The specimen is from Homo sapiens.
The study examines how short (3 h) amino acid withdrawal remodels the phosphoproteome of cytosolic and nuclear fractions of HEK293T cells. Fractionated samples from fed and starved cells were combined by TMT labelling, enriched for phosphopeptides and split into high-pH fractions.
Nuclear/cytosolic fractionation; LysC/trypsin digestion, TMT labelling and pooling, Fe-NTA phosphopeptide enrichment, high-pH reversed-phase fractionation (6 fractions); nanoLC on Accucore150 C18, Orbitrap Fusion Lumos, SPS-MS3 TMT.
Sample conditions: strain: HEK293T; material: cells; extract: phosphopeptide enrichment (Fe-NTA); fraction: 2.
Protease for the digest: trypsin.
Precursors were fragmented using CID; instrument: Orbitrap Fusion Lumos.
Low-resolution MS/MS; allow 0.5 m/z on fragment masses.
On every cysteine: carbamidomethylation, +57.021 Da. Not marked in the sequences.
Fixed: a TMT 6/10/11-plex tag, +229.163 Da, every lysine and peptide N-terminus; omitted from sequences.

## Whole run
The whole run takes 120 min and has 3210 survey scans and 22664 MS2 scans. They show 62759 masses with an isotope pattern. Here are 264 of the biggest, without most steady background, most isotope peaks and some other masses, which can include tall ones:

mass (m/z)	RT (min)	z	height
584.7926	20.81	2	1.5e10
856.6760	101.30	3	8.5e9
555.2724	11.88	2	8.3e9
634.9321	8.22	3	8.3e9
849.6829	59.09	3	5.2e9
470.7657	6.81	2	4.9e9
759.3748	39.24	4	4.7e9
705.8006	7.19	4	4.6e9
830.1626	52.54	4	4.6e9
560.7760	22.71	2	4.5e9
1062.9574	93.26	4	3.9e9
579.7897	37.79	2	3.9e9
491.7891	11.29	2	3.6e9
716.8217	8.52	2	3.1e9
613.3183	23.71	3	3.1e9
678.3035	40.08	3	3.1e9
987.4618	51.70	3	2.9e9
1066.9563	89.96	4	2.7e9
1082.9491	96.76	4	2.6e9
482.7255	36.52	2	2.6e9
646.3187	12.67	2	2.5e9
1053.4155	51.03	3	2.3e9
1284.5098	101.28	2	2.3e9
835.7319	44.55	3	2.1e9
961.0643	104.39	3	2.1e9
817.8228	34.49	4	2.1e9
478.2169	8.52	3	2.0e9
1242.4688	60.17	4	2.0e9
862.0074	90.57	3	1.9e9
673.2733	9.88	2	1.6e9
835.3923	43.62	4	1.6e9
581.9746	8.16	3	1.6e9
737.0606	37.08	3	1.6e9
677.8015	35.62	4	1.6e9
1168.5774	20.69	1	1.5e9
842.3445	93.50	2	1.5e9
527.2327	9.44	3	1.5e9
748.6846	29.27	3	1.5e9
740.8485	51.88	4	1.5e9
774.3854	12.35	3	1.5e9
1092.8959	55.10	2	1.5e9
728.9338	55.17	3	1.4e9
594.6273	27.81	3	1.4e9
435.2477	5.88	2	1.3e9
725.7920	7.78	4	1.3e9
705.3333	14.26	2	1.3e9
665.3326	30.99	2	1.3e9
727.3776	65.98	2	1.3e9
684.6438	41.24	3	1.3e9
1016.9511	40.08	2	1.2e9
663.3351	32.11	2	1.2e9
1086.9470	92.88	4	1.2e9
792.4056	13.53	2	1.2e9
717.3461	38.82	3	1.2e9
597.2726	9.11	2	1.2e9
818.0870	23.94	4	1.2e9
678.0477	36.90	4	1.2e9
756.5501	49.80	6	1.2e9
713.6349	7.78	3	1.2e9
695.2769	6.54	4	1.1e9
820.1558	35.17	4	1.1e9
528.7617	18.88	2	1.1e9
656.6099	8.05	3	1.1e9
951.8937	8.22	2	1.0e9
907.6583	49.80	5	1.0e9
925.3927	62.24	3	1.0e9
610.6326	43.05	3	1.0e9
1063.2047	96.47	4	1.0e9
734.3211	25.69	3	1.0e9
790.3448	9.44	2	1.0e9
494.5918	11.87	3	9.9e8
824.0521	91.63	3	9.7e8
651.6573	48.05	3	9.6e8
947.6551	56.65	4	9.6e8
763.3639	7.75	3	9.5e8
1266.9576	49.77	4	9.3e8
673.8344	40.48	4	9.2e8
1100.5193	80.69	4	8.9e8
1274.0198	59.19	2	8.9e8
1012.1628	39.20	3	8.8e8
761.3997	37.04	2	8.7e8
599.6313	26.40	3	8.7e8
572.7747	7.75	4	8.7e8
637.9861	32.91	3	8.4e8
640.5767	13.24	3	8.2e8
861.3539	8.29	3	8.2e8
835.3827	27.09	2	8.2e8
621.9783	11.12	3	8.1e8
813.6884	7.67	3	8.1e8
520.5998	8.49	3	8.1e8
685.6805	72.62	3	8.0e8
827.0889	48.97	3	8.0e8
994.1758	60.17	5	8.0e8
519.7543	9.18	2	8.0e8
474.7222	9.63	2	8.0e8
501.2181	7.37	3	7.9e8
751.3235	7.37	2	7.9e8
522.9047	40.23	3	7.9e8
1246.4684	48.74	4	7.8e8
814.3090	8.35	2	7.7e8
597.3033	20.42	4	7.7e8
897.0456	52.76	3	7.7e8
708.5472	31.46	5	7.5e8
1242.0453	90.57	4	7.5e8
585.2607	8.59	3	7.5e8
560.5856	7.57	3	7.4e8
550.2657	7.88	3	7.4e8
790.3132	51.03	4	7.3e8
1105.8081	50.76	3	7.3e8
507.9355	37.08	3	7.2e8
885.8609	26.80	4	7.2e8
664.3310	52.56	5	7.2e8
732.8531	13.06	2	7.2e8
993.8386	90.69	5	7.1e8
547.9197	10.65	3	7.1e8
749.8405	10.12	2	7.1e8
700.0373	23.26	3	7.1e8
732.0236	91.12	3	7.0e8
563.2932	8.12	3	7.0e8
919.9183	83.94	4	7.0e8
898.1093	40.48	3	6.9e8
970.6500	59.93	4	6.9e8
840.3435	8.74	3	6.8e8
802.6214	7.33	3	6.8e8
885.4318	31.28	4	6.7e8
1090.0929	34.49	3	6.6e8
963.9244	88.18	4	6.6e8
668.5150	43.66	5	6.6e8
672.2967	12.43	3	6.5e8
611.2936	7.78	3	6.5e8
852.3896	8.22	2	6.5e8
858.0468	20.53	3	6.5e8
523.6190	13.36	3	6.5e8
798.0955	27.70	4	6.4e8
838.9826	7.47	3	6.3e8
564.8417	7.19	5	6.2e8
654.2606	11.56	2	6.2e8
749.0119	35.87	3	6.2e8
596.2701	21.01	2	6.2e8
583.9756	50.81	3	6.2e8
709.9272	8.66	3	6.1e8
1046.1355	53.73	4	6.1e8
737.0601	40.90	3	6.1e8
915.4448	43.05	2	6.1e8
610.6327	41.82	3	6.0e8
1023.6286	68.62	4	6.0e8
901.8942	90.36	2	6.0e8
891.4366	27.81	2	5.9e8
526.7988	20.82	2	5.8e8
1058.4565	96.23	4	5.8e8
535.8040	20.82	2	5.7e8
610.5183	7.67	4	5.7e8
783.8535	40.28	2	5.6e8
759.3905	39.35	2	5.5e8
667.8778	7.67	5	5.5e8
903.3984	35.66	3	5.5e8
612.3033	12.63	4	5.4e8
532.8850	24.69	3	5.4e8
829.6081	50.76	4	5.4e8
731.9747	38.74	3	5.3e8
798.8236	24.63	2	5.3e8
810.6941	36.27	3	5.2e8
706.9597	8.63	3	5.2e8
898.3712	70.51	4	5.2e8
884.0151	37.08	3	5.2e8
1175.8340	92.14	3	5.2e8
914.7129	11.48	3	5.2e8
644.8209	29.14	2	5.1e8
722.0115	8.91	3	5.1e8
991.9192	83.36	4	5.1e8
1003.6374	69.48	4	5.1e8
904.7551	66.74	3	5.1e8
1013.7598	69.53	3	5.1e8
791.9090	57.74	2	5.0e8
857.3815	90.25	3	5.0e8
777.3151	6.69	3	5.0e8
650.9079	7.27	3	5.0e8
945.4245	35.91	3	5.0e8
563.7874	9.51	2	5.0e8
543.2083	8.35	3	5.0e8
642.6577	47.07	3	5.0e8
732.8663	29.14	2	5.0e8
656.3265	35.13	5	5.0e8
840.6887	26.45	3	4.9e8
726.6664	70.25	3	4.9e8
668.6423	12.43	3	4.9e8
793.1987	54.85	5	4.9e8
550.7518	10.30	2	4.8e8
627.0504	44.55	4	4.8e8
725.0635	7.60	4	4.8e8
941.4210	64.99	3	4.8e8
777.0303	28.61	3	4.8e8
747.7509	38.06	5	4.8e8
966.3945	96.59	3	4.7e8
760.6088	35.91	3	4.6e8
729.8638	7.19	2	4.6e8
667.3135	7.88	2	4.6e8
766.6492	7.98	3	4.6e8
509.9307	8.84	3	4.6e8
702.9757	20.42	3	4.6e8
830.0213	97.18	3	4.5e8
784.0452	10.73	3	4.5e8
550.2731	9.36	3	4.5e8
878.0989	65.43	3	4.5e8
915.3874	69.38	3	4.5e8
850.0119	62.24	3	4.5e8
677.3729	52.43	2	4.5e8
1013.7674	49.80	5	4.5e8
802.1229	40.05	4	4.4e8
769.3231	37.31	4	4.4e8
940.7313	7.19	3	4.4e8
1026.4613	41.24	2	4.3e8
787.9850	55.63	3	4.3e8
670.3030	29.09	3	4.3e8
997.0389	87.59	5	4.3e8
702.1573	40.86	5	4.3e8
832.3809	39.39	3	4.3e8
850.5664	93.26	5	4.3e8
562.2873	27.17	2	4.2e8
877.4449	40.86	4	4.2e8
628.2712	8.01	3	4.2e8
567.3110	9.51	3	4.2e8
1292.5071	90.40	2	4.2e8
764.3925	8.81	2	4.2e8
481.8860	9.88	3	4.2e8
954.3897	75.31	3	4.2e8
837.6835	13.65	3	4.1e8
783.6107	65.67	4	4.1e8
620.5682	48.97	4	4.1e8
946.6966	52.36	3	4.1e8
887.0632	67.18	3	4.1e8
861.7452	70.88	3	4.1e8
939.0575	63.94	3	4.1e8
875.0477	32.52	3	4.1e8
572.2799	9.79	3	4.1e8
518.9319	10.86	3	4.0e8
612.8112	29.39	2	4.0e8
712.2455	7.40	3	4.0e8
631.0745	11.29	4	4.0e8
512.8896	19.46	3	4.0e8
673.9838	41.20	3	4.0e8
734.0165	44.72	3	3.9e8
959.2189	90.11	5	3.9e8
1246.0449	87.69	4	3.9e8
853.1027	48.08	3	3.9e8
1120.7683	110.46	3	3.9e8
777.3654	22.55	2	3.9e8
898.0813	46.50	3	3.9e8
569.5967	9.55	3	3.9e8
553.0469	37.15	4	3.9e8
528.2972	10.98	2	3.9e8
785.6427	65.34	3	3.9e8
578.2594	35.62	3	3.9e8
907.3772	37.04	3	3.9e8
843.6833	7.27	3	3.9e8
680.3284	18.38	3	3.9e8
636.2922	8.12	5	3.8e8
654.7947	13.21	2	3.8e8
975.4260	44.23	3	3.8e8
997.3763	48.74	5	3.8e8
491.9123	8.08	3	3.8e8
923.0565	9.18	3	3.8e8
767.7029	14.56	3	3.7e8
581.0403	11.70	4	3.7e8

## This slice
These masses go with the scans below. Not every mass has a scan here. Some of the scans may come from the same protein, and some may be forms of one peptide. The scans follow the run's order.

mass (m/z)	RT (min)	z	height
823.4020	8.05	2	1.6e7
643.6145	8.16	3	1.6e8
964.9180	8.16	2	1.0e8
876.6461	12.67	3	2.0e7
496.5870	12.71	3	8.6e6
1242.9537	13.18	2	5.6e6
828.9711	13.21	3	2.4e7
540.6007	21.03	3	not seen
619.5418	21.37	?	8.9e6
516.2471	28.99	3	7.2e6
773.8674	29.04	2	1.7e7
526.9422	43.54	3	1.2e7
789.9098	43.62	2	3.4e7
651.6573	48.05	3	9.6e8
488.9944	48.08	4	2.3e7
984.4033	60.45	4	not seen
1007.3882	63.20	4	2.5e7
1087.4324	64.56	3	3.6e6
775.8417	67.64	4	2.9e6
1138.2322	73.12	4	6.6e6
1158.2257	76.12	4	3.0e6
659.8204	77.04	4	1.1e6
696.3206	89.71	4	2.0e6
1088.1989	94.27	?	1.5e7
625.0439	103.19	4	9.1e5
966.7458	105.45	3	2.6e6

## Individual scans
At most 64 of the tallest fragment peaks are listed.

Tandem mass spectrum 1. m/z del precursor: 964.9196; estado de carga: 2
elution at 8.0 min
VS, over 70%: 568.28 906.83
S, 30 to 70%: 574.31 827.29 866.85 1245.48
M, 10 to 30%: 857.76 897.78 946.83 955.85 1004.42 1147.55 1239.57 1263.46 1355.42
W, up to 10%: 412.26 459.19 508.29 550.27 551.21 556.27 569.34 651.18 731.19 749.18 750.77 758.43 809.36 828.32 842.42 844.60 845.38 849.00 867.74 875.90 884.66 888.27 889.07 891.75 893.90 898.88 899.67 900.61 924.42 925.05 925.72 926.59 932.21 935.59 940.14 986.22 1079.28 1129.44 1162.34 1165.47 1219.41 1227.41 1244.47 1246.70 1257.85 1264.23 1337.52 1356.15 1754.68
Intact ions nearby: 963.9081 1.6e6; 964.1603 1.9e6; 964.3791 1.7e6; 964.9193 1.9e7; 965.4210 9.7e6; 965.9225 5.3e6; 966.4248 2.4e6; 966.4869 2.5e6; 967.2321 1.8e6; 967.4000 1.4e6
Matches:
1. TQDPSS[Phospho]PGTT[Phospho]PPQAR (0.90)
2. TQDPSS[Phospho]PGT[Phospho]TPPQAR (0.05)
The fragments leave the site open.
From: Chromatin assembly factor 1 subunit B (CHAF1B, Q13112)
Annotated peaks (top candidate): 568.28 -> y5; 574.31 -> b3; 827.29 -> b6-H3PO4; 1263.46 -> b10-H3PO4; 1004.42 -> y9; 955.85 -> prec-H2O 2+; 1355.42 -> y12; 1162.34 -> b9-H2O; 809.36 -> y8-H3PO4; 1337.52 -> y12-H2O; 749.18 -> y6; 550.27 -> y5-H2O; 569.34 -> y5 13C; 1079.28 -> b8; 459.19 -> b2; 924.42 -> b7-H3PO4; 556.27 -> b3-H2O; 651.18 -> y6-H3PO4; 1754.68 -> b14; 828.32 -> b6-H3PO4 13C; 758.43 -> b5

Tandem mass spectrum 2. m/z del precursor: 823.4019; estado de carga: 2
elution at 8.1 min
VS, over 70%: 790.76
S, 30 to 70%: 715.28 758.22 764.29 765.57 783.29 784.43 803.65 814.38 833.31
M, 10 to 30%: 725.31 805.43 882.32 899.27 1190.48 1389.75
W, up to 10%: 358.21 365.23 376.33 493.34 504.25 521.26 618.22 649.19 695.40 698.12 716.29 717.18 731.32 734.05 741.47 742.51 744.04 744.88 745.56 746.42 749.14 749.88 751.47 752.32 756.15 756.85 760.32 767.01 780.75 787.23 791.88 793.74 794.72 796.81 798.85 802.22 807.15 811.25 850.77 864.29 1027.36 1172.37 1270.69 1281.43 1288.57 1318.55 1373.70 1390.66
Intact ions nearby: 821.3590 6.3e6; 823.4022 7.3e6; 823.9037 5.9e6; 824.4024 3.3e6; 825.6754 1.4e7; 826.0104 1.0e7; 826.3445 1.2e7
Matches:
1. QYQDS[Phospho]PNQK (0.99)
From: m7GpppN-mRNA hydrolase (DCP2, Q8IU60)
Annotated peaks: 715.28 -> y4; 764.29 -> b4; 833.31 -> b5-H3PO4; 814.38 -> prec-H2O 2+; 784.43 -> y5-H3PO4; 899.27 -> y6-H3PO4; 882.32 -> y5; 1190.48 -> y8-H3PO4; 649.19 -> b3; 376.33 -> y1; 504.25 -> y2; 358.21 -> b1; 521.26 -> b2; 864.29 -> y5-H2O; 716.29 -> y4 13C; 1172.37 -> b8-H3PO4; 1288.57 -> y8; 493.34 -> a2; 1027.36 -> y7-H3PO4; 618.22 -> y3

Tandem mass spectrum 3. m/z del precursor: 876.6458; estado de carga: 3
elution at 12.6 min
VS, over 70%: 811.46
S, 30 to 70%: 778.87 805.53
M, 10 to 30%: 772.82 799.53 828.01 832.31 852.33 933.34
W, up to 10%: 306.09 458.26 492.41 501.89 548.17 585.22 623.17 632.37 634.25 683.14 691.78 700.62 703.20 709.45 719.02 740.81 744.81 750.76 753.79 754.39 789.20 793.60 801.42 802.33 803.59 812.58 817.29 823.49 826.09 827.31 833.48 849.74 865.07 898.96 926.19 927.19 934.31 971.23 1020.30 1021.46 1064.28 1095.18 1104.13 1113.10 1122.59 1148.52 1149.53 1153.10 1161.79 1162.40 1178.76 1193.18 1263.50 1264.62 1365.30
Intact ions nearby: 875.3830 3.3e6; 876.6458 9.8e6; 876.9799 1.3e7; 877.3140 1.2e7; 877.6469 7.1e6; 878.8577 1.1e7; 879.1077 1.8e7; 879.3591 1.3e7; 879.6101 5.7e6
Matches:
1. EVGSTETSQDGDAS[Phospho]S[Phospho]S[Phospho]EGEMR (0.90)
From: PHD finger protein 23 (PHF23, Q9BUL5)
Annotated peaks: 832.31 -> b6; 799.53 -> y14-H3PO4 2+; 933.34 -> b7; 1020.30 -> b8 or b17-H3PO4 2+; 753.79 -> b13 2+; 1148.52 -> b9; 740.81 -> y12 2+; 634.25 -> y11-H3PO4 2+; 691.78 -> y12-H3PO4 2+; 1095.18 -> y9-H3PO4; 306.09 -> y2; 934.31 -> b7 13C; 1263.50 -> b10; 683.14 -> y11 2+; 898.96 -> y15 2+; 548.17 -> y9-H3PO4 2+; 632.37 -> b10 2+; 1193.18 -> y9; 458.26 -> b2; 833.48 -> b6 13C; 703.20 -> b5; 1149.53 -> b9 13C; 1365.30 -> y11; 1264.62 -> b10 13C; 849.74 -> y15-H3PO4 2+; 1104.13 -> y8-H2O; 1161.79 -> b19 2+

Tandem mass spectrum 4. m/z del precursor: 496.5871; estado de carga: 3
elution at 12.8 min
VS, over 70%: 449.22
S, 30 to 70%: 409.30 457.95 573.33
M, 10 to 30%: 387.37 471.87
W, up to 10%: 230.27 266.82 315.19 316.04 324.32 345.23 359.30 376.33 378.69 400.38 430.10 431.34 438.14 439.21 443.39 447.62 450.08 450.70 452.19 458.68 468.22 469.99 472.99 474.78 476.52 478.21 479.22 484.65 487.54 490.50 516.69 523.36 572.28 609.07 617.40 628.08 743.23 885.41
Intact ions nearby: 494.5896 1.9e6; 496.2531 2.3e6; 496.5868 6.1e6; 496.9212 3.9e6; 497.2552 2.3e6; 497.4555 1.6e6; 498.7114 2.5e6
Matches:
1. DLDTS[Phospho]DRK (0.65)
2. DLDT[Phospho]SDRK (0.15)
3. another sequence or form (0.20)
The fragments leave the site open.
From: RecQ-like DNA helicase BLM (BLM, P54132), if the peptide is right
Annotated peaks (top candidate): 449.22 -> y5-H2O 2+; 409.30 -> y5-H3PO4 2+; 573.33 -> b3; 324.32 -> y3 2+; 572.28 -> y7 2+

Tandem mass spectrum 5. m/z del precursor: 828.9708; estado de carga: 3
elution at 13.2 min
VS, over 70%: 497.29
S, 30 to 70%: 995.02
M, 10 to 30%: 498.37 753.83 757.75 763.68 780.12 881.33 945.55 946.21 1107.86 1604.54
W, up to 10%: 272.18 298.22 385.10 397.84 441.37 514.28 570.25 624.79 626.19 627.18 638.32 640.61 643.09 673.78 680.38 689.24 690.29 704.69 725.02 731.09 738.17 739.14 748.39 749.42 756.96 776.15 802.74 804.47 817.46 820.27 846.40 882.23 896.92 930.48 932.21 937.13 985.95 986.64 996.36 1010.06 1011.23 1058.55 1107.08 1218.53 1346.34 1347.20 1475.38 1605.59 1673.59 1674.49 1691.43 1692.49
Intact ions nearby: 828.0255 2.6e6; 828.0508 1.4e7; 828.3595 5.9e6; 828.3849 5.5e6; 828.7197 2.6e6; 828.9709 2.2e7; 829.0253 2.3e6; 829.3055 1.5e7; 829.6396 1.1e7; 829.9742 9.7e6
Matches:
1. AADS[Phospho]S[Phospho]DS[Phospho]DGAEESPAEPGAPR (0.80)
2. another sequence or form (0.20)
From: Intron Large complex component GCFC2 (GCFC2, P16383), if the peptide is right
Annotated peaks: 497.29 -> y5; 995.02 -> b16 2+; 498.37 -> y5 13C; 881.33 -> y9 or b15-H3PO4 2+; 946.21 -> b16-H3PO4 2+; 1604.54 -> b12; 753.83 -> b12-H3PO4 2+; 1107.86 -> b19 2+; 1346.34 -> b10; 802.74 -> b12 2+; 1605.59 -> b12 13C; 1673.59 -> b13-H2O; 689.24 -> b11-H3PO4 2+; 441.37 -> y9 2+; 930.48 -> b15 2+; 985.95 -> b16-H2O 2+; 397.84 -> y8 2+; 1347.20 -> b10 13C; 1674.49 -> b13-H2O 13C; 1691.43 -> b13; 272.18 -> y2; 1692.49 -> b13 13C; 624.79 -> b10-H3PO4 2+; 673.78 -> b10 2+; 1107.08 -> b20-H3PO4 2+; 738.17 -> b11 2+; 1475.38 -> b11; 570.25 -> y11 2+; 1058.55 -> b19-H3PO4 2+; 680.38 -> y7-NH3

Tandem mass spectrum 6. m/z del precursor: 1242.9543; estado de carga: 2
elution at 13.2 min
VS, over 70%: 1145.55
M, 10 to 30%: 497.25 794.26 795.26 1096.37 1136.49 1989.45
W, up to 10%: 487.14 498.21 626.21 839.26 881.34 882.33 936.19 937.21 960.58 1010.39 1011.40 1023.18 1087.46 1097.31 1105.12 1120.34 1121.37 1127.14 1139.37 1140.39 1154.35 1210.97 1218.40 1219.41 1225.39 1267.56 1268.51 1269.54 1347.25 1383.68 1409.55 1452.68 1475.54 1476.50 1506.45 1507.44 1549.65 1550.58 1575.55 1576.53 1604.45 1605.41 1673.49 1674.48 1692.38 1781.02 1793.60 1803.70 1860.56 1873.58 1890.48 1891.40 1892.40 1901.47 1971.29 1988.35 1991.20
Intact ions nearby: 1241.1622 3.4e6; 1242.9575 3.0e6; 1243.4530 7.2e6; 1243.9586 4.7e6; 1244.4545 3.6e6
Matches:
1. AADS[Phospho]S[Phospho]DS[Phospho]DGAEESPAEPGAPR (0.95)
From: Intron Large complex component GCFC2 (GCFC2, P16383)
Annotated peaks: 497.25 -> y5; 794.26 -> y8; 498.21 -> y5 13C; 881.34 -> y9; 1218.40 -> b8; 487.14 -> b3; 1267.56 -> y13; 1120.34 -> b8-H3PO4; 1988.35 -> b16; 936.19 -> b6; 1139.37 -> y11; 1673.49 -> b13-H2O; 1890.48 -> b16-H3PO4; 1506.45 -> b12-H3PO4; 1219.41 -> b8 13C; 1604.45 -> b12; 1549.65 -> y15; 1010.39 -> y10; 937.21 -> b6 13C

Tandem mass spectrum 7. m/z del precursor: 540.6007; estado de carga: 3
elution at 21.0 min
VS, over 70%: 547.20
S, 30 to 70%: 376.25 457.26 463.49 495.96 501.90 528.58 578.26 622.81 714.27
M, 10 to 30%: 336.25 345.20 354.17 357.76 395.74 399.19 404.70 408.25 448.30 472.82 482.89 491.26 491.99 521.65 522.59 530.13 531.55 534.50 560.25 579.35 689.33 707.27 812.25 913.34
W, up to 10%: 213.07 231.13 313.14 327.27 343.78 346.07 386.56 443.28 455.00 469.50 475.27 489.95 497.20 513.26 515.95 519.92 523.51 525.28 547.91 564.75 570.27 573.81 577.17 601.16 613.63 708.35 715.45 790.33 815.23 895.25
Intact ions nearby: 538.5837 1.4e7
Matches:
1. TSNS[Phospho]LTEDSK (0.45)
2. TS[Phospho]NSLTEDSK (0.30)
3. T[Phospho]SNSLTEDSK (0.25)
The fragments leave the site open.
From: TP53-binding protein 1 (TP53BP1, Q12888)
Annotated peaks (top candidate): 622.81 -> b9 2+; 495.96 -> y7-H3PO4 2+; 578.26 -> y3; 457.26 -> b6 2+; 376.25 -> y1; 714.27 -> b5-H3PO4; 521.65 -> b7 2+; 448.30 -> b6-H2O 2+; 395.74 -> y5-H2O 2+; 404.70 -> y5 2+; 530.13 -> b8-H3PO4 2+; 560.25 -> y3-H2O; 913.34 -> b6; 408.25 -> b6-H3PO4 2+; 472.82 -> b7-H3PO4 2+; 707.27 -> y4; 689.33 -> y4-H2O; 357.76 -> b5-H3PO4 2+; 812.25 -> b5; 354.17 -> y4 2+; 534.50 -> prec-H2O 3+; 570.27 -> b8-H2O 2+; 573.81 -> b9-H3PO4 2+; 790.33 -> y5-H2O; 708.35 -> y4 13C; 601.16 -> b4-H3PO4; 715.45 -> b5-H3PO4 13C

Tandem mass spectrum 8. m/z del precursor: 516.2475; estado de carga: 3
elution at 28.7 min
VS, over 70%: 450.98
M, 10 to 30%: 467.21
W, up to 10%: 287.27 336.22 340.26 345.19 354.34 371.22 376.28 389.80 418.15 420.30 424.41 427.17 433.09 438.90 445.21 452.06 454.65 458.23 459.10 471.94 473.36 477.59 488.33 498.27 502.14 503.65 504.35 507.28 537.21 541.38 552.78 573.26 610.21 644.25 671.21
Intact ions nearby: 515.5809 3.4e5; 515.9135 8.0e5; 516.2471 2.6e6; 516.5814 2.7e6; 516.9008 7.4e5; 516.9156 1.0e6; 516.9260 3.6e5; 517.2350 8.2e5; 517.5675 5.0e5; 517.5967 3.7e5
Matches:
1. DPVS[Phospho]PAS[Phospho]QK (0.99)
From: TP53-binding protein 1 (TP53BP1, Q12888)
Annotated peaks: 420.30 -> y5 2+; 376.28 -> y1; 354.34 -> b5-H3PO4 2+; 541.38 -> b3; 438.90 -> b6 2+; 473.36 -> b7-H3PO4 2+; 552.78 -> y8-H3PO4 2+; 389.80 -> b6-H3PO4 2+; 345.19 -> b1; 371.22 -> y5-H3PO4 2+

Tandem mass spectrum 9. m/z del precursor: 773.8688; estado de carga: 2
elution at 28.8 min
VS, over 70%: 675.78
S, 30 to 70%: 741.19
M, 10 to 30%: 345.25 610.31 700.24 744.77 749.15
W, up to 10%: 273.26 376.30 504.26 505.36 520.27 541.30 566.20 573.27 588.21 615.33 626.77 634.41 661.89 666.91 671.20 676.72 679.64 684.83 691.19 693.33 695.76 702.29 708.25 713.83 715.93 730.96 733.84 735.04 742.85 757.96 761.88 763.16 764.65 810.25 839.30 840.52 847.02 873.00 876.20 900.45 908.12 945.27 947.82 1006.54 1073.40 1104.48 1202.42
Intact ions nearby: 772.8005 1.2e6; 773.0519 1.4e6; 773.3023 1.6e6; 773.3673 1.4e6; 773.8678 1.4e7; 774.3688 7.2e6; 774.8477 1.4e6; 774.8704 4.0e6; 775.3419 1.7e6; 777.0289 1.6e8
Same neutral mass as scan 8, in a different charge state and at about the same time. Shared peaks include scan 8's b1, b3 and y1.
Matches:
1. DPVS[Phospho]PAS[Phospho]QK (0.99)
From: TP53-binding protein 1 (TP53BP1, Q12888)
Annotated peaks: 741.19 -> y5-H3PO4; 610.31 -> b4-H3PO4; 345.25 -> b1; 1104.48 -> y8-H3PO4; 708.25 -> b4; 1202.42 -> y8; 839.30 -> y5; 1006.54 -> y6; 541.30 -> b3; 376.30 -> y1; 504.26 -> y2; 573.27 -> y3-H3PO4; 945.27 -> b7-H3PO4; 1073.40 -> b8-H3PO4; 505.36 -> y2 13C

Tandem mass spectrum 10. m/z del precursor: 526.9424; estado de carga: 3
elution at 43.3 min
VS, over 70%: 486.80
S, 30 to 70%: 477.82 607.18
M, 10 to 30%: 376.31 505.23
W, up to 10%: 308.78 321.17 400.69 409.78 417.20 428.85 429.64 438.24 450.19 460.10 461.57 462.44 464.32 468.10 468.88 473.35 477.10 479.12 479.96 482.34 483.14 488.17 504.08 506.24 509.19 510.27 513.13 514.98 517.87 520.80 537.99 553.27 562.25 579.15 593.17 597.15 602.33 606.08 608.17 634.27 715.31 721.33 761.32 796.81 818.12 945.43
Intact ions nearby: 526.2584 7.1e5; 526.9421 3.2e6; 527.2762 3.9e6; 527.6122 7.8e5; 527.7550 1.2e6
Matches:
1. S[Phospho]PLPGPSEEK (0.99)
From: Chromatin assembly factor 1 subunit B (CHAF1B, Q13112)
Annotated peaks: 486.80 -> y7 2+; 607.18 -> b3; 477.82 -> y7-H2O 2+; 376.31 -> y1; 505.23 -> y2; 409.78 -> y5 2+; 608.17 -> b3 13C; 761.32 -> b5; 509.19 -> b3-H3PO4; 602.33 -> b9 2+; 400.69 -> y5-H2O 2+; 634.27 -> y3; 464.32 -> b7-H2O 2+; 488.17 -> y2-NH3; 510.27 -> b3-H3PO4 13C; 506.24 -> y2 13C; 945.43 -> b7

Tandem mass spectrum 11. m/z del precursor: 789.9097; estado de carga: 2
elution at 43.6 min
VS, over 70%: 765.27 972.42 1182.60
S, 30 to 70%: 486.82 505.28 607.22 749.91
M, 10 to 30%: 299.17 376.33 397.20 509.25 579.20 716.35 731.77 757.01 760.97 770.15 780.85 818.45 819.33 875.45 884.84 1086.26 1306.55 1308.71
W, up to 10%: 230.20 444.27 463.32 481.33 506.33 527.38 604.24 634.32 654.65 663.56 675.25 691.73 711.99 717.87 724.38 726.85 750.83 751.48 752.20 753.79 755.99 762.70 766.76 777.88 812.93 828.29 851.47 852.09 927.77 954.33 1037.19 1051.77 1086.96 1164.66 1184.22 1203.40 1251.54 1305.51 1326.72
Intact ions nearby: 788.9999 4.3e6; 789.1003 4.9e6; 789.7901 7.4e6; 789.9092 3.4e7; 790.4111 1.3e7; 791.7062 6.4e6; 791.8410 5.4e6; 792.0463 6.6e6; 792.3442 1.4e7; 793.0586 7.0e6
The same neutral mass as scan 10, at another charge and at about the same time. Shared peaks include that scan's b3, y1, y2, y3 and y7 2+.
Matches:
1. S[Phospho]PLPGPSEEK (0.99)
From: Chromatin assembly factor 1 subunit B (CHAF1B, Q13112)
Annotated peaks: 972.42 -> y7; 1182.60 -> y9; 505.28 -> y2; 607.22 -> b3; 486.82 -> y7 2+; 397.20 -> b1; 780.85 -> prec-H2O 2+; 818.45 -> y5; 509.25 -> b3-H3PO4; 376.33 -> y1; 875.45 -> y6; 579.20 -> a3; 1164.66 -> y9-H2O; 1203.40 -> b9; 663.56 -> b5-H3PO4; 634.32 -> y3; 506.33 -> y2 13C

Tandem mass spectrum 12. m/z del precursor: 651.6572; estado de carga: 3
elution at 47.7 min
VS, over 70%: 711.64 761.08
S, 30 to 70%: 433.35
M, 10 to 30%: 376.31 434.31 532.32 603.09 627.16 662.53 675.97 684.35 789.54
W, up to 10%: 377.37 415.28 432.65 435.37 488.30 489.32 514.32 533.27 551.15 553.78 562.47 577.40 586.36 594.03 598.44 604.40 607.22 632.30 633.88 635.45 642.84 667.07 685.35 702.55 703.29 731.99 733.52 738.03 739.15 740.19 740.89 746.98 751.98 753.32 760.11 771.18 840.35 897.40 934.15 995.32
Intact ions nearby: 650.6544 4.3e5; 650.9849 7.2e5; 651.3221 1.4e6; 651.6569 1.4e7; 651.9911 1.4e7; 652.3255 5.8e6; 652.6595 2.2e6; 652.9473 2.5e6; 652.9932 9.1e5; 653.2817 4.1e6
Matches:
1. EEPVSS[Phospho]GPEEAVGK (0.80)
2. EEPVS[Phospho]SGPEEAVGK (0.20)
The fragments leave the site open.
From: Nucleolar protein 56 (NOP56, O00567)
Annotated peaks (top candidate): 761.08 -> b12 2+; 711.64 -> b11 2+; 433.35 -> y2; 662.53 -> b11-H3PO4 2+; 532.32 -> y3; 675.97 -> b10 2+ or y11-H2O 2+; 789.54 -> b13 2+; 684.35 -> b4; 434.31 -> y2 13C; 627.16 -> b10-H3PO4 2+ or y10-NH3 2+; 376.31 -> y1; 533.27 -> y3 13C; 488.30 -> b2; 751.98 -> b12-H2O 2+; 635.45 -> y10 2+; 685.35 -> b4 13C; 562.47 -> b9-H3PO4 2+; 377.37 -> y1 13C; 489.32 -> b2 13C

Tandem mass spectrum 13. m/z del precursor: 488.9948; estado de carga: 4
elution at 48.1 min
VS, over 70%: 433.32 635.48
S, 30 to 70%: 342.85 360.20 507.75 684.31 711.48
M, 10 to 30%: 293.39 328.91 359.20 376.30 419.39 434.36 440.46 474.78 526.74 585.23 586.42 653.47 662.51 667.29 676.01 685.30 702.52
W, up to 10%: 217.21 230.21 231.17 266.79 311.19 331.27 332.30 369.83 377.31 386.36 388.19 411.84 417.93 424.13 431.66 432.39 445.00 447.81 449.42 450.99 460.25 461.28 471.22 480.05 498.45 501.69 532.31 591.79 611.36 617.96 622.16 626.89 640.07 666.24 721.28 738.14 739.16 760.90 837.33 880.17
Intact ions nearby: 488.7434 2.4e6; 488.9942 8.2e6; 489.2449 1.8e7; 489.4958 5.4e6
Matches:
1. EEPVSS[Phospho]GPEEAVGK (0.80)
2. EEPVS[Phospho]SGPEEAVGK (0.20)
The fragments leave the site open.
From: Nucleolar protein 56 (NOP56, O00567)
Annotated peaks (top candidate): 433.32 -> y2; 635.48 -> y10 2+; 711.48 -> b11 2+; 342.85 -> b4 2+; 684.31 -> b4 or y12-H3PO4 2+; 359.20 -> b1; 676.01 -> b10 2+ or y11-H2O 2+; 585.23 -> b3; 376.30 -> y1; 434.36 -> y2 13C; 702.52 -> b11-H2O 2+; 662.51 -> b11-H3PO4 2+; 266.79 -> y3 2+; 532.31 -> y3; 331.27 -> a1; 591.79 -> y9 2+; 760.90 -> b12 2+; 611.36 -> b9 2+; 460.25 -> a2; 377.31 -> y1 13C

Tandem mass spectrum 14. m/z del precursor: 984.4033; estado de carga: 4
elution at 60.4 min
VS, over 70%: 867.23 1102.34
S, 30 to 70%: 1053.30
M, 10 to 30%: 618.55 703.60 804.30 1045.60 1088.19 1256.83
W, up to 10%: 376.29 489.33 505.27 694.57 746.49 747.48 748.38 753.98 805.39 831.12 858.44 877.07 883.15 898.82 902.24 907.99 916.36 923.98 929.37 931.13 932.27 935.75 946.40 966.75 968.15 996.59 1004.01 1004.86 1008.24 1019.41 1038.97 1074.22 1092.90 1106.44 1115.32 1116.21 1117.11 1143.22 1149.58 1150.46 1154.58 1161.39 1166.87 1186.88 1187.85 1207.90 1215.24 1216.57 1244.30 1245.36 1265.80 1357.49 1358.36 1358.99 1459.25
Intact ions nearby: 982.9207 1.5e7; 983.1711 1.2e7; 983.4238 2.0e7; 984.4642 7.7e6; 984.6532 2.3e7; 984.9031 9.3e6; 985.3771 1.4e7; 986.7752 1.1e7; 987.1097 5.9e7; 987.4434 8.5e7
Matches:
1. EHHPEEGS[Phospho]S[Phospho]GS[Phospho]EVEEIPETPCESQGEELK (0.70)
2. another sequence or form (0.30)
From: TP53-binding protein 1 (TP53BP1, Q12888), if the peptide is right
Annotated peaks: 1102.34 -> y17 2+ or b16 2+; 1045.60 -> b7 or b15 2+; 703.60 -> y10 2+; 804.30 -> y5; 618.55 -> y3; 376.29 -> y1; 489.33 -> y2; 1215.24 -> b18 2+; 916.36 -> b13 2+; 996.59 -> b15-H3PO4 2+; 805.39 -> y5 13C; 747.48 -> y4; 1216.57 -> b19-H3PO4 2+; 748.38 -> y4 13C

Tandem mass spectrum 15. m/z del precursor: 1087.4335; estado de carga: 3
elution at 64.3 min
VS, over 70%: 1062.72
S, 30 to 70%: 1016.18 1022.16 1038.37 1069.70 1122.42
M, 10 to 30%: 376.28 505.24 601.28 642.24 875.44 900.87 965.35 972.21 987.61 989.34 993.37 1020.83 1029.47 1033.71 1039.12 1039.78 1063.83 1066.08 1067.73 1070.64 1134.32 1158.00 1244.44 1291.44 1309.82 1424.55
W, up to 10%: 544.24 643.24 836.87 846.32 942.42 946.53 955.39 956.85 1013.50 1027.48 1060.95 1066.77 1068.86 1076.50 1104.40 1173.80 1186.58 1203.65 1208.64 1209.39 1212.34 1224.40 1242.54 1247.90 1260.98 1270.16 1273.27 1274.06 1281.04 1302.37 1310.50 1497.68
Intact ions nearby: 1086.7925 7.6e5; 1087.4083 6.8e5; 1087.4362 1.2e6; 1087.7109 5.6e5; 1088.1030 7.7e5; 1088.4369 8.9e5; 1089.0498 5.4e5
Matches:
1. ETDEAAFEPDYNES[Phospho]DS[Phospho]ESNVS[Phospho]VK (0.40)
2. ETDEAAFEPDYNES[Phospho]DSES[Phospho]NVS[Phospho]VK (0.20)
3. ETDEAAFEPDYNESDS[Phospho]ES[Phospho]NVS[Phospho]VK (0.15)
4. another sequence or form (0.25)
The fragments leave the site open.
From: E3 ubiquitin-protein ligase RBBP6 (RBBP6, Q7Z6E9), if the peptide is right
Annotated peaks (top candidate): 1122.42 -> b8; 1069.70 -> y15 2+; 993.37 -> b7; 642.24 -> y3; 1134.32 -> y16 2+; 965.35 -> a7; 376.28 -> y1; 1309.82 -> b20 2+; 972.21 -> y14-H3PO4 2+; 1060.95 -> y15-H2O 2+; 846.32 -> b6; 1104.40 -> b8-H2O; 544.24 -> y3-H3PO4; 1203.65 -> b18 2+; 1497.68 -> b11; 942.42 -> y6

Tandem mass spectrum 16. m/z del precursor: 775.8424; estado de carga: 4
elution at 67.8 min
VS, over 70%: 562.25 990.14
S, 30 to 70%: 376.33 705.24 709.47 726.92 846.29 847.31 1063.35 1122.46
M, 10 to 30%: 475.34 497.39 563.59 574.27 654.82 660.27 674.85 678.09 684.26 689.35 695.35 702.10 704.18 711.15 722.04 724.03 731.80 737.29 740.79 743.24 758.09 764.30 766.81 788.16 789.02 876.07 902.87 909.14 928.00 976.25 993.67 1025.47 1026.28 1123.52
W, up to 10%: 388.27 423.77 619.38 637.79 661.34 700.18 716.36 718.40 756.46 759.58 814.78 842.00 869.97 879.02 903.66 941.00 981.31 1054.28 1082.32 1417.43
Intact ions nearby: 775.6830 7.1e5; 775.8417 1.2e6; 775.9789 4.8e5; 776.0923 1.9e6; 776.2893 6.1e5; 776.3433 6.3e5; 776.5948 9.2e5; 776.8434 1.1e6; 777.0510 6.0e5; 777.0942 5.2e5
Matches:
1. ETDEAAFEPDYNES[Phospho]DSESNVSVK (0.30)
2. ETDEAAFEPDYNESDS[Phospho]ESNVSVK (0.25)
3. ETDEAAFEPDYNESDSES[Phospho]NVSVK (0.20)
4. ETDEAAFEPDY[Phospho]NESDSESNVSVK (0.15)
The fragments leave the site open.
From: E3 ubiquitin-protein ligase RBBP6 (RBBP6, Q7Z6E9)
Annotated peaks (top candidate): 562.25 -> y3; 990.14 -> y15 2+; 1122.46 -> b8; 846.29 -> b6; 376.33 -> y1; 475.34 -> y2; 704.18 -> b4; 1123.52 -> b8 13C; 941.00 -> y15-H3PO4 2+; 423.77 -> b6 2+; 1054.28 -> y16 2+

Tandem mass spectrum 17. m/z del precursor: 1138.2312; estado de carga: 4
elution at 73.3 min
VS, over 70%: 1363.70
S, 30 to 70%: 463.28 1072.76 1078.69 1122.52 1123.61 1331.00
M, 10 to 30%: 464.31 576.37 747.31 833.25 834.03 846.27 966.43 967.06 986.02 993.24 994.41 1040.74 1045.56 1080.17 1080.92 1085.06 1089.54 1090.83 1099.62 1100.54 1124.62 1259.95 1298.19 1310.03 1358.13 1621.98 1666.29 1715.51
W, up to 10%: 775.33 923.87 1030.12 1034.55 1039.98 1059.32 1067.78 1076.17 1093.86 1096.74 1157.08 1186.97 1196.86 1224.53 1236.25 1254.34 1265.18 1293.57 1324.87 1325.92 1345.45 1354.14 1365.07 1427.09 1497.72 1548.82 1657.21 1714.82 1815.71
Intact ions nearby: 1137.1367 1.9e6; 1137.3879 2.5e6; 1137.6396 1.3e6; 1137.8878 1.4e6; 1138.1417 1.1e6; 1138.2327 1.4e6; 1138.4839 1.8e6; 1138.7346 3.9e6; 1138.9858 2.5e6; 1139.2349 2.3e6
Matches:
1. ETDEAAFEPDYNES[Phospho]DS[Phospho]ESNVSVKEEES[Phospho]SGNISK (0.25)
2. ETDEAAFEPDYNES[Phospho]DSES[Phospho]NVSVKEEES[Phospho]SGNISK (0.15)
3. ETDEAAFEPDYNESDS[Phospho]ES[Phospho]NVSVKEEES[Phospho]SGNISK (0.10)
4. ETDEAAFEPDYNES[Phospho]DS[Phospho]ESNVSVKEEESS[Phospho]GNISK (0.05)
5. another sequence or form (0.45)
The fragments leave the site open.
From: E3 ubiquitin-protein ligase RBBP6 (RBBP6, Q7Z6E9), if the peptide is right
Annotated peaks (top candidate): 1122.52 -> b8; 1072.76 -> y23 3+; 1123.61 -> b8 13C; 1078.69 -> y24-H3PO4 3+; 463.28 -> y2; 993.24 -> b7; 966.43 -> y13 2+; 846.27 -> b6; 1310.03 -> b20 2+; 1666.29 -> y24 2+; 994.41 -> b7 13C; 747.31 -> y5; 576.37 -> y3; 464.31 -> y2 13C; 775.33 -> b5; 1657.21 -> y24-H2O 2+; 1067.78 -> y16-H3PO4 2+; 1714.82 -> y25 2+; 1497.72 -> b11; 1354.14 -> b22-H3PO4 2+

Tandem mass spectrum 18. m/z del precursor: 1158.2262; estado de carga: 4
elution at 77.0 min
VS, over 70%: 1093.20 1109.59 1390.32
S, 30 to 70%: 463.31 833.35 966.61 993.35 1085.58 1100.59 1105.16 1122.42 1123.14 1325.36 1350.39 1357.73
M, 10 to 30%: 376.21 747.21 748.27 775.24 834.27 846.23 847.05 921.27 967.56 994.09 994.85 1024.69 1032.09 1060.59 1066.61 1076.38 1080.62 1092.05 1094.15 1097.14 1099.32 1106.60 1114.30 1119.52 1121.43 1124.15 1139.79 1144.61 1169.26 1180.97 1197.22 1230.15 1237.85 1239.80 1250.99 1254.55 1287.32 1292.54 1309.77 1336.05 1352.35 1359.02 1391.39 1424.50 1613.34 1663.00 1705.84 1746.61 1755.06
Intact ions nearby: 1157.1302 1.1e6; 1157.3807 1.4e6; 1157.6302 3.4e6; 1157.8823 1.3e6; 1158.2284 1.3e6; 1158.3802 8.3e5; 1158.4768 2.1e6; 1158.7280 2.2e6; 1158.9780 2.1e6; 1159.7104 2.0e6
Matches:
1. ETDEAAFEPDYNES[Phospho]DS[Phospho]ES[Phospho]NVS[Phospho]VKEEESSGNISK (0.15)
2. ETDEAAFEPDYNES[Phospho]DS[Phospho]ES[Phospho]NVSVKEEES[Phospho]SGNISK (0.10)
3. ETDEAAFEPDYNES[Phospho]DSES[Phospho]NVS[Phospho]VKEEES[Phospho]SGNISK (0.05)
4. ETDEAAFEPDYNESDS[Phospho]ES[Phospho]NVS[Phospho]VKEEES[Phospho]SGNISK (0.05)
5. another sequence or form (0.65)
The fragments leave the site open.
From: E3 ubiquitin-protein ligase RBBP6 (RBBP6, Q7Z6E9), if the peptide is right
Annotated peaks (top candidate): 966.61 -> y13 2+; 1122.42 -> b8; 463.31 -> y2; 993.35 -> b7; 1350.39 -> b20 2+; 833.35 -> y11 2+; 846.23 -> b6; 775.24 -> b5; 1705.84 -> y25-H3PO4 2+ or y24 2+; 376.21 -> y1; 1424.50 -> b21-H2O 2+ or y32 3+; 1755.06 -> y25 2+; 921.27 -> y7; 1309.77 -> y29 3+

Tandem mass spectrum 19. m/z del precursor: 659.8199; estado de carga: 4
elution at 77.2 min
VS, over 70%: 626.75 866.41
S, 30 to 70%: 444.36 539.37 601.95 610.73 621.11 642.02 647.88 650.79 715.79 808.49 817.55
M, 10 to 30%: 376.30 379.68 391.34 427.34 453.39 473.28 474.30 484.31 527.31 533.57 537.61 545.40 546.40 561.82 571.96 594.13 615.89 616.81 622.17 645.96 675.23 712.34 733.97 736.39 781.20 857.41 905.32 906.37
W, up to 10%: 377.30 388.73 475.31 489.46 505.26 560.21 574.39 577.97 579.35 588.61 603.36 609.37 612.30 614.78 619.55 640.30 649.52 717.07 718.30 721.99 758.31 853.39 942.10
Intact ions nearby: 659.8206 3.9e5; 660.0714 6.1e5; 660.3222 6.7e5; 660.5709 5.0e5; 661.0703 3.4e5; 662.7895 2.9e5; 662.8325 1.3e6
Matches:
1. SGTAETEPVEQDS[Phospho]SQPSLPLVR (0.40)
2. SGTAETEPVEQDSS[Phospho]QPSLPLVR (0.40)
3. SGTAETEPVEQDSSQPS[Phospho]LPLVR (0.10)
The fragments leave the site open.
From: TP53-binding protein 1 (TP53BP1, Q12888)
Annotated peaks (top candidate): 866.41 -> y15 2+; 817.55 -> y15-H3PO4 2+ or y14 2+; 905.32 -> b7; 484.31 -> y4; 391.34 -> y7 2+; 675.23 -> b5; 906.37 -> b7 13C; 579.35 -> y5-H2O; 758.31 -> b6-H2O; 640.30 -> y11 2+

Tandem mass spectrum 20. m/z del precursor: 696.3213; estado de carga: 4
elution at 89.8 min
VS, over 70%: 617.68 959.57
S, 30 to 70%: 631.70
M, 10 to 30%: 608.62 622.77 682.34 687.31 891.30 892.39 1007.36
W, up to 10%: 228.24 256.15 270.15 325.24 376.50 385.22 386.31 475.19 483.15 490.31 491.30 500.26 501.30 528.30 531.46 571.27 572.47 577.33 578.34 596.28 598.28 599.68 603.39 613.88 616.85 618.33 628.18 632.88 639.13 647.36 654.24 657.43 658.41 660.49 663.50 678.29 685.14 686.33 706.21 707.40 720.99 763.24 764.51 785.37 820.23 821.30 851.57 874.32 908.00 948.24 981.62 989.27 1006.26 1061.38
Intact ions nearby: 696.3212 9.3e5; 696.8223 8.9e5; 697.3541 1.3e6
Matches:
1. SPEPEVLS[Phospho]TQEDLFDQS[Phospho]NK via the M+1 peak (0.15)
2. S[Phospho]PEPEVLS[Phospho]TQEDLFDQSNK via the M+1 peak (0.15)
3. SPEPEVLS[Phospho]T[Phospho]QEDLFDQSNK via the M+1 peak (0.10)
4. SPEPEVLST[Phospho]QEDLFDQS[Phospho]NK via the M+1 peak (0.10)
5. another sequence or form (0.50)
The fragments leave the site open.
From: TP53-binding protein 1 (TP53BP1, Q12888), if the peptide is right
Annotated peaks (top candidate): 687.31 -> y4-H3PO4; 1007.36 -> y14 2+; 385.22 -> b5 2+; 490.31 -> y2; 491.30 -> y2 13C; 657.43 -> y3; 981.62 -> b7; 785.37 -> y4

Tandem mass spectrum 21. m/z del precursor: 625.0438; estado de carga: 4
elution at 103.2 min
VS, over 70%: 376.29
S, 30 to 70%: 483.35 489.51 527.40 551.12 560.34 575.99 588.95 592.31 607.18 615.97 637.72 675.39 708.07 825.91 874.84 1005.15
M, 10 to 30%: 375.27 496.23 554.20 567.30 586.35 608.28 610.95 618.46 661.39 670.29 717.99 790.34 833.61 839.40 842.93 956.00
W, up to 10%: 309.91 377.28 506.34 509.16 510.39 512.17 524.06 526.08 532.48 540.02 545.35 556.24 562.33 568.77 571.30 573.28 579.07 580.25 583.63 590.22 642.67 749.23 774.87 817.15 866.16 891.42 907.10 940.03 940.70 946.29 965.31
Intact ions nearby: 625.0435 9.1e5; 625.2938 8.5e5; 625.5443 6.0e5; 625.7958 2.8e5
Matches:
1. SEALS[Phospho]S[Phospho]VLDQEEAMEIK (0.50)
2. S[Phospho]EALS[Phospho]SVLDQEEAMEIK (0.30)
3. S[Phospho]EALSS[Phospho]VLDQEEAMEIK (0.20)
The fragments leave the site open.
From: TP53-binding protein 1 (TP53BP1, Q12888)
Annotated peaks (top candidate): 376.29 -> y1; 489.51 -> y2; 825.91 -> b13-H3PO4 2+; 588.95 -> b8 2+; 874.84 -> b13 2+; 1005.15 -> b15 2+; 717.99 -> y10 2+; 956.00 -> b15-H3PO4 2+; 661.39 -> y9 2+ or b10-H3PO4 2+; 618.46 -> y3; 790.34 -> b12-H3PO4 2+; 375.27 -> y4 2+; 839.40 -> b12 2+; 377.28 -> y1 13C; 540.02 -> b8-H3PO4 2+ or y7 2+; 891.42 -> b14-H3PO4 2+; 774.87 -> b11 2+; 940.70 -> b14 2+; 309.91 -> y3 2+

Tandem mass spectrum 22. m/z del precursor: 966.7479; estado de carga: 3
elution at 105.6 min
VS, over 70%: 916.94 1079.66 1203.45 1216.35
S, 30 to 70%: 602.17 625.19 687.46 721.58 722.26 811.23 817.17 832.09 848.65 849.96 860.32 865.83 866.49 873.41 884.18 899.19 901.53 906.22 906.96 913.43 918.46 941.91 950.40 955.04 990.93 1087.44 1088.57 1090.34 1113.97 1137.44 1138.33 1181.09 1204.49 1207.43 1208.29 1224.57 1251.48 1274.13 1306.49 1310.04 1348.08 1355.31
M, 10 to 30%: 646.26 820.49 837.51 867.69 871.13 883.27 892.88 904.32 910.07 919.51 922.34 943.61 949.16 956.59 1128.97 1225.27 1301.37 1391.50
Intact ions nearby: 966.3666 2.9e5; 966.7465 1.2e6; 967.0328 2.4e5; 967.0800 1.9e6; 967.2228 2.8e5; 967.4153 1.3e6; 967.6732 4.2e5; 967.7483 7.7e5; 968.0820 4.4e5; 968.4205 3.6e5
Matches:
1. TQEDEEEISTS[Phospho]PGVSEFVSDAFDA (0.55)
2. TQEDEEEISTSPGVS[Phospho]EFVSDAFDA (0.10)
3. TQEDEEEIS[Phospho]TSPGVSEFVSDAFDA (0.05)
4. another sequence or form (0.30)
The fragments leave the site open.
From: Synapse-associated protein 1 (SYAP1, Q96A49), if the peptide is right
Annotated peaks (top candidate): 1203.45 -> b8; 1137.44 -> b18 2+; 1204.49 -> b8 13C; 1087.44 -> y10; 906.22 -> b14 2+; 1274.13 -> b21 2+; 1181.09 -> b19 2+; 1088.57 -> y10 13C; 625.19 -> y6; 1090.34 -> b7; 1391.50 -> b10; 871.13 -> y8; 1225.27 -> b21-H3PO4 2+

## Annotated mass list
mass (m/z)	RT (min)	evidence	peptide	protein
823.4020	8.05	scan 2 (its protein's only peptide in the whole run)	QYQDS[Phospho]PNQK	DCP2 (rests on one peptide)
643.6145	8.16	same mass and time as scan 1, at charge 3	TQDPSS[Phospho]PGTT[Phospho]PPQAR (site uncertain)	CHAF1B
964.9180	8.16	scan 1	TQDPSS[Phospho]PGTT[Phospho]PPQAR (site uncertain)	CHAF1B
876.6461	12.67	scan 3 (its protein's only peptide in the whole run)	EVGSTETSQDGDAS[Phospho]S[Phospho]S[Phospho]EGEMR	PHF23 (rests on one peptide)
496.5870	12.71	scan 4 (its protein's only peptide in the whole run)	DLDTS[Phospho]DRK (uncertain)	BLM, if the peptide is right (rests on one peptide)
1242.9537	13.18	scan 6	AADS[Phospho]S[Phospho]DS[Phospho]DGAEESPAEPGAPR	GCFC2
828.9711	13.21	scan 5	AADS[Phospho]S[Phospho]DS[Phospho]DGAEESPAEPGAPR (uncertain)	GCFC2, if the peptide is right
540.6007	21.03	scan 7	TSNS[Phospho]LTEDSK (site uncertain)	TP53BP1
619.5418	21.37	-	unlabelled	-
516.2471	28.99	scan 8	DPVS[Phospho]PAS[Phospho]QK	TP53BP1
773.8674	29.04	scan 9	DPVS[Phospho]PAS[Phospho]QK	TP53BP1
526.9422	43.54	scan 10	S[Phospho]PLPGPSEEK	CHAF1B
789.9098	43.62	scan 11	S[Phospho]PLPGPSEEK	CHAF1B
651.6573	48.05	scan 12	EEPVSS[Phospho]GPEEAVGK (site uncertain)	NOP56
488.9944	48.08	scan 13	EEPVSS[Phospho]GPEEAVGK (site uncertain)	NOP56
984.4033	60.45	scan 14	EHHPEEGS[Phospho]S[Phospho]GS[Phospho]EVEEIPETPCESQGEELK (uncertain)	TP53BP1, if the peptide is right
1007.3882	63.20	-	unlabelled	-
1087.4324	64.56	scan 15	ETDEAAFEPDYNES[Phospho]DS[Phospho]ESNVS[Phospho]VK (only a guess)	RBBP6, if the peptide is right
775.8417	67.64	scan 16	ETDEAAFEPDYNES[Phospho]DSESNVSVK (site uncertain)	RBBP6
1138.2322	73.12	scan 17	ETDEAAFEPDYNES[Phospho]DS[Phospho]ESNVSVKEEES[Phospho]SGNISK (only a guess)	RBBP6, if the peptide is right
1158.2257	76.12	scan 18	ETDEAAFEPDYNES[Phospho]DS[Phospho]ES[Phospho]NVS[Phospho]VKEEESSGNISK (only a guess)	RBBP6, if the peptide is right
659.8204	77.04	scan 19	SGTAETEPVEQDS[Phospho]SQPSLPLVR (site uncertain)	TP53BP1
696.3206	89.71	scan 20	SPEPEVLS[Phospho]TQEDLFDQS[Phospho]NK via the M+1 peak (only a guess)	TP53BP1, if the peptide is right
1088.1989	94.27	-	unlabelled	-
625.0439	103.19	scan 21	SEALS[Phospho]S[Phospho]VLDQEEAMEIK (site uncertain)	TP53BP1
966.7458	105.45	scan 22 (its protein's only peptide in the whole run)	TQEDEEEISTS[Phospho]PGVSEFVSDAFDA (uncertain)	SYAP1, if the peptide is right (rests on one peptide)

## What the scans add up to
- Scans 1, 10 and 11: 2 peptides of Chromatin assembly factor 1 subunit B (CHAF1B, Q13112). These scans cover residues 424-438 and 458-467 of its 559 residues.
- Scans 7, 8, 9, 19 and 21: 4 peptides of TP53-binding protein 1 (TP53BP1, Q12888). These scans cover residues 635-651, 818-839, 859-868 and 1098-1106 of its 1972 residues. Scans 14 and 20 may belong here too.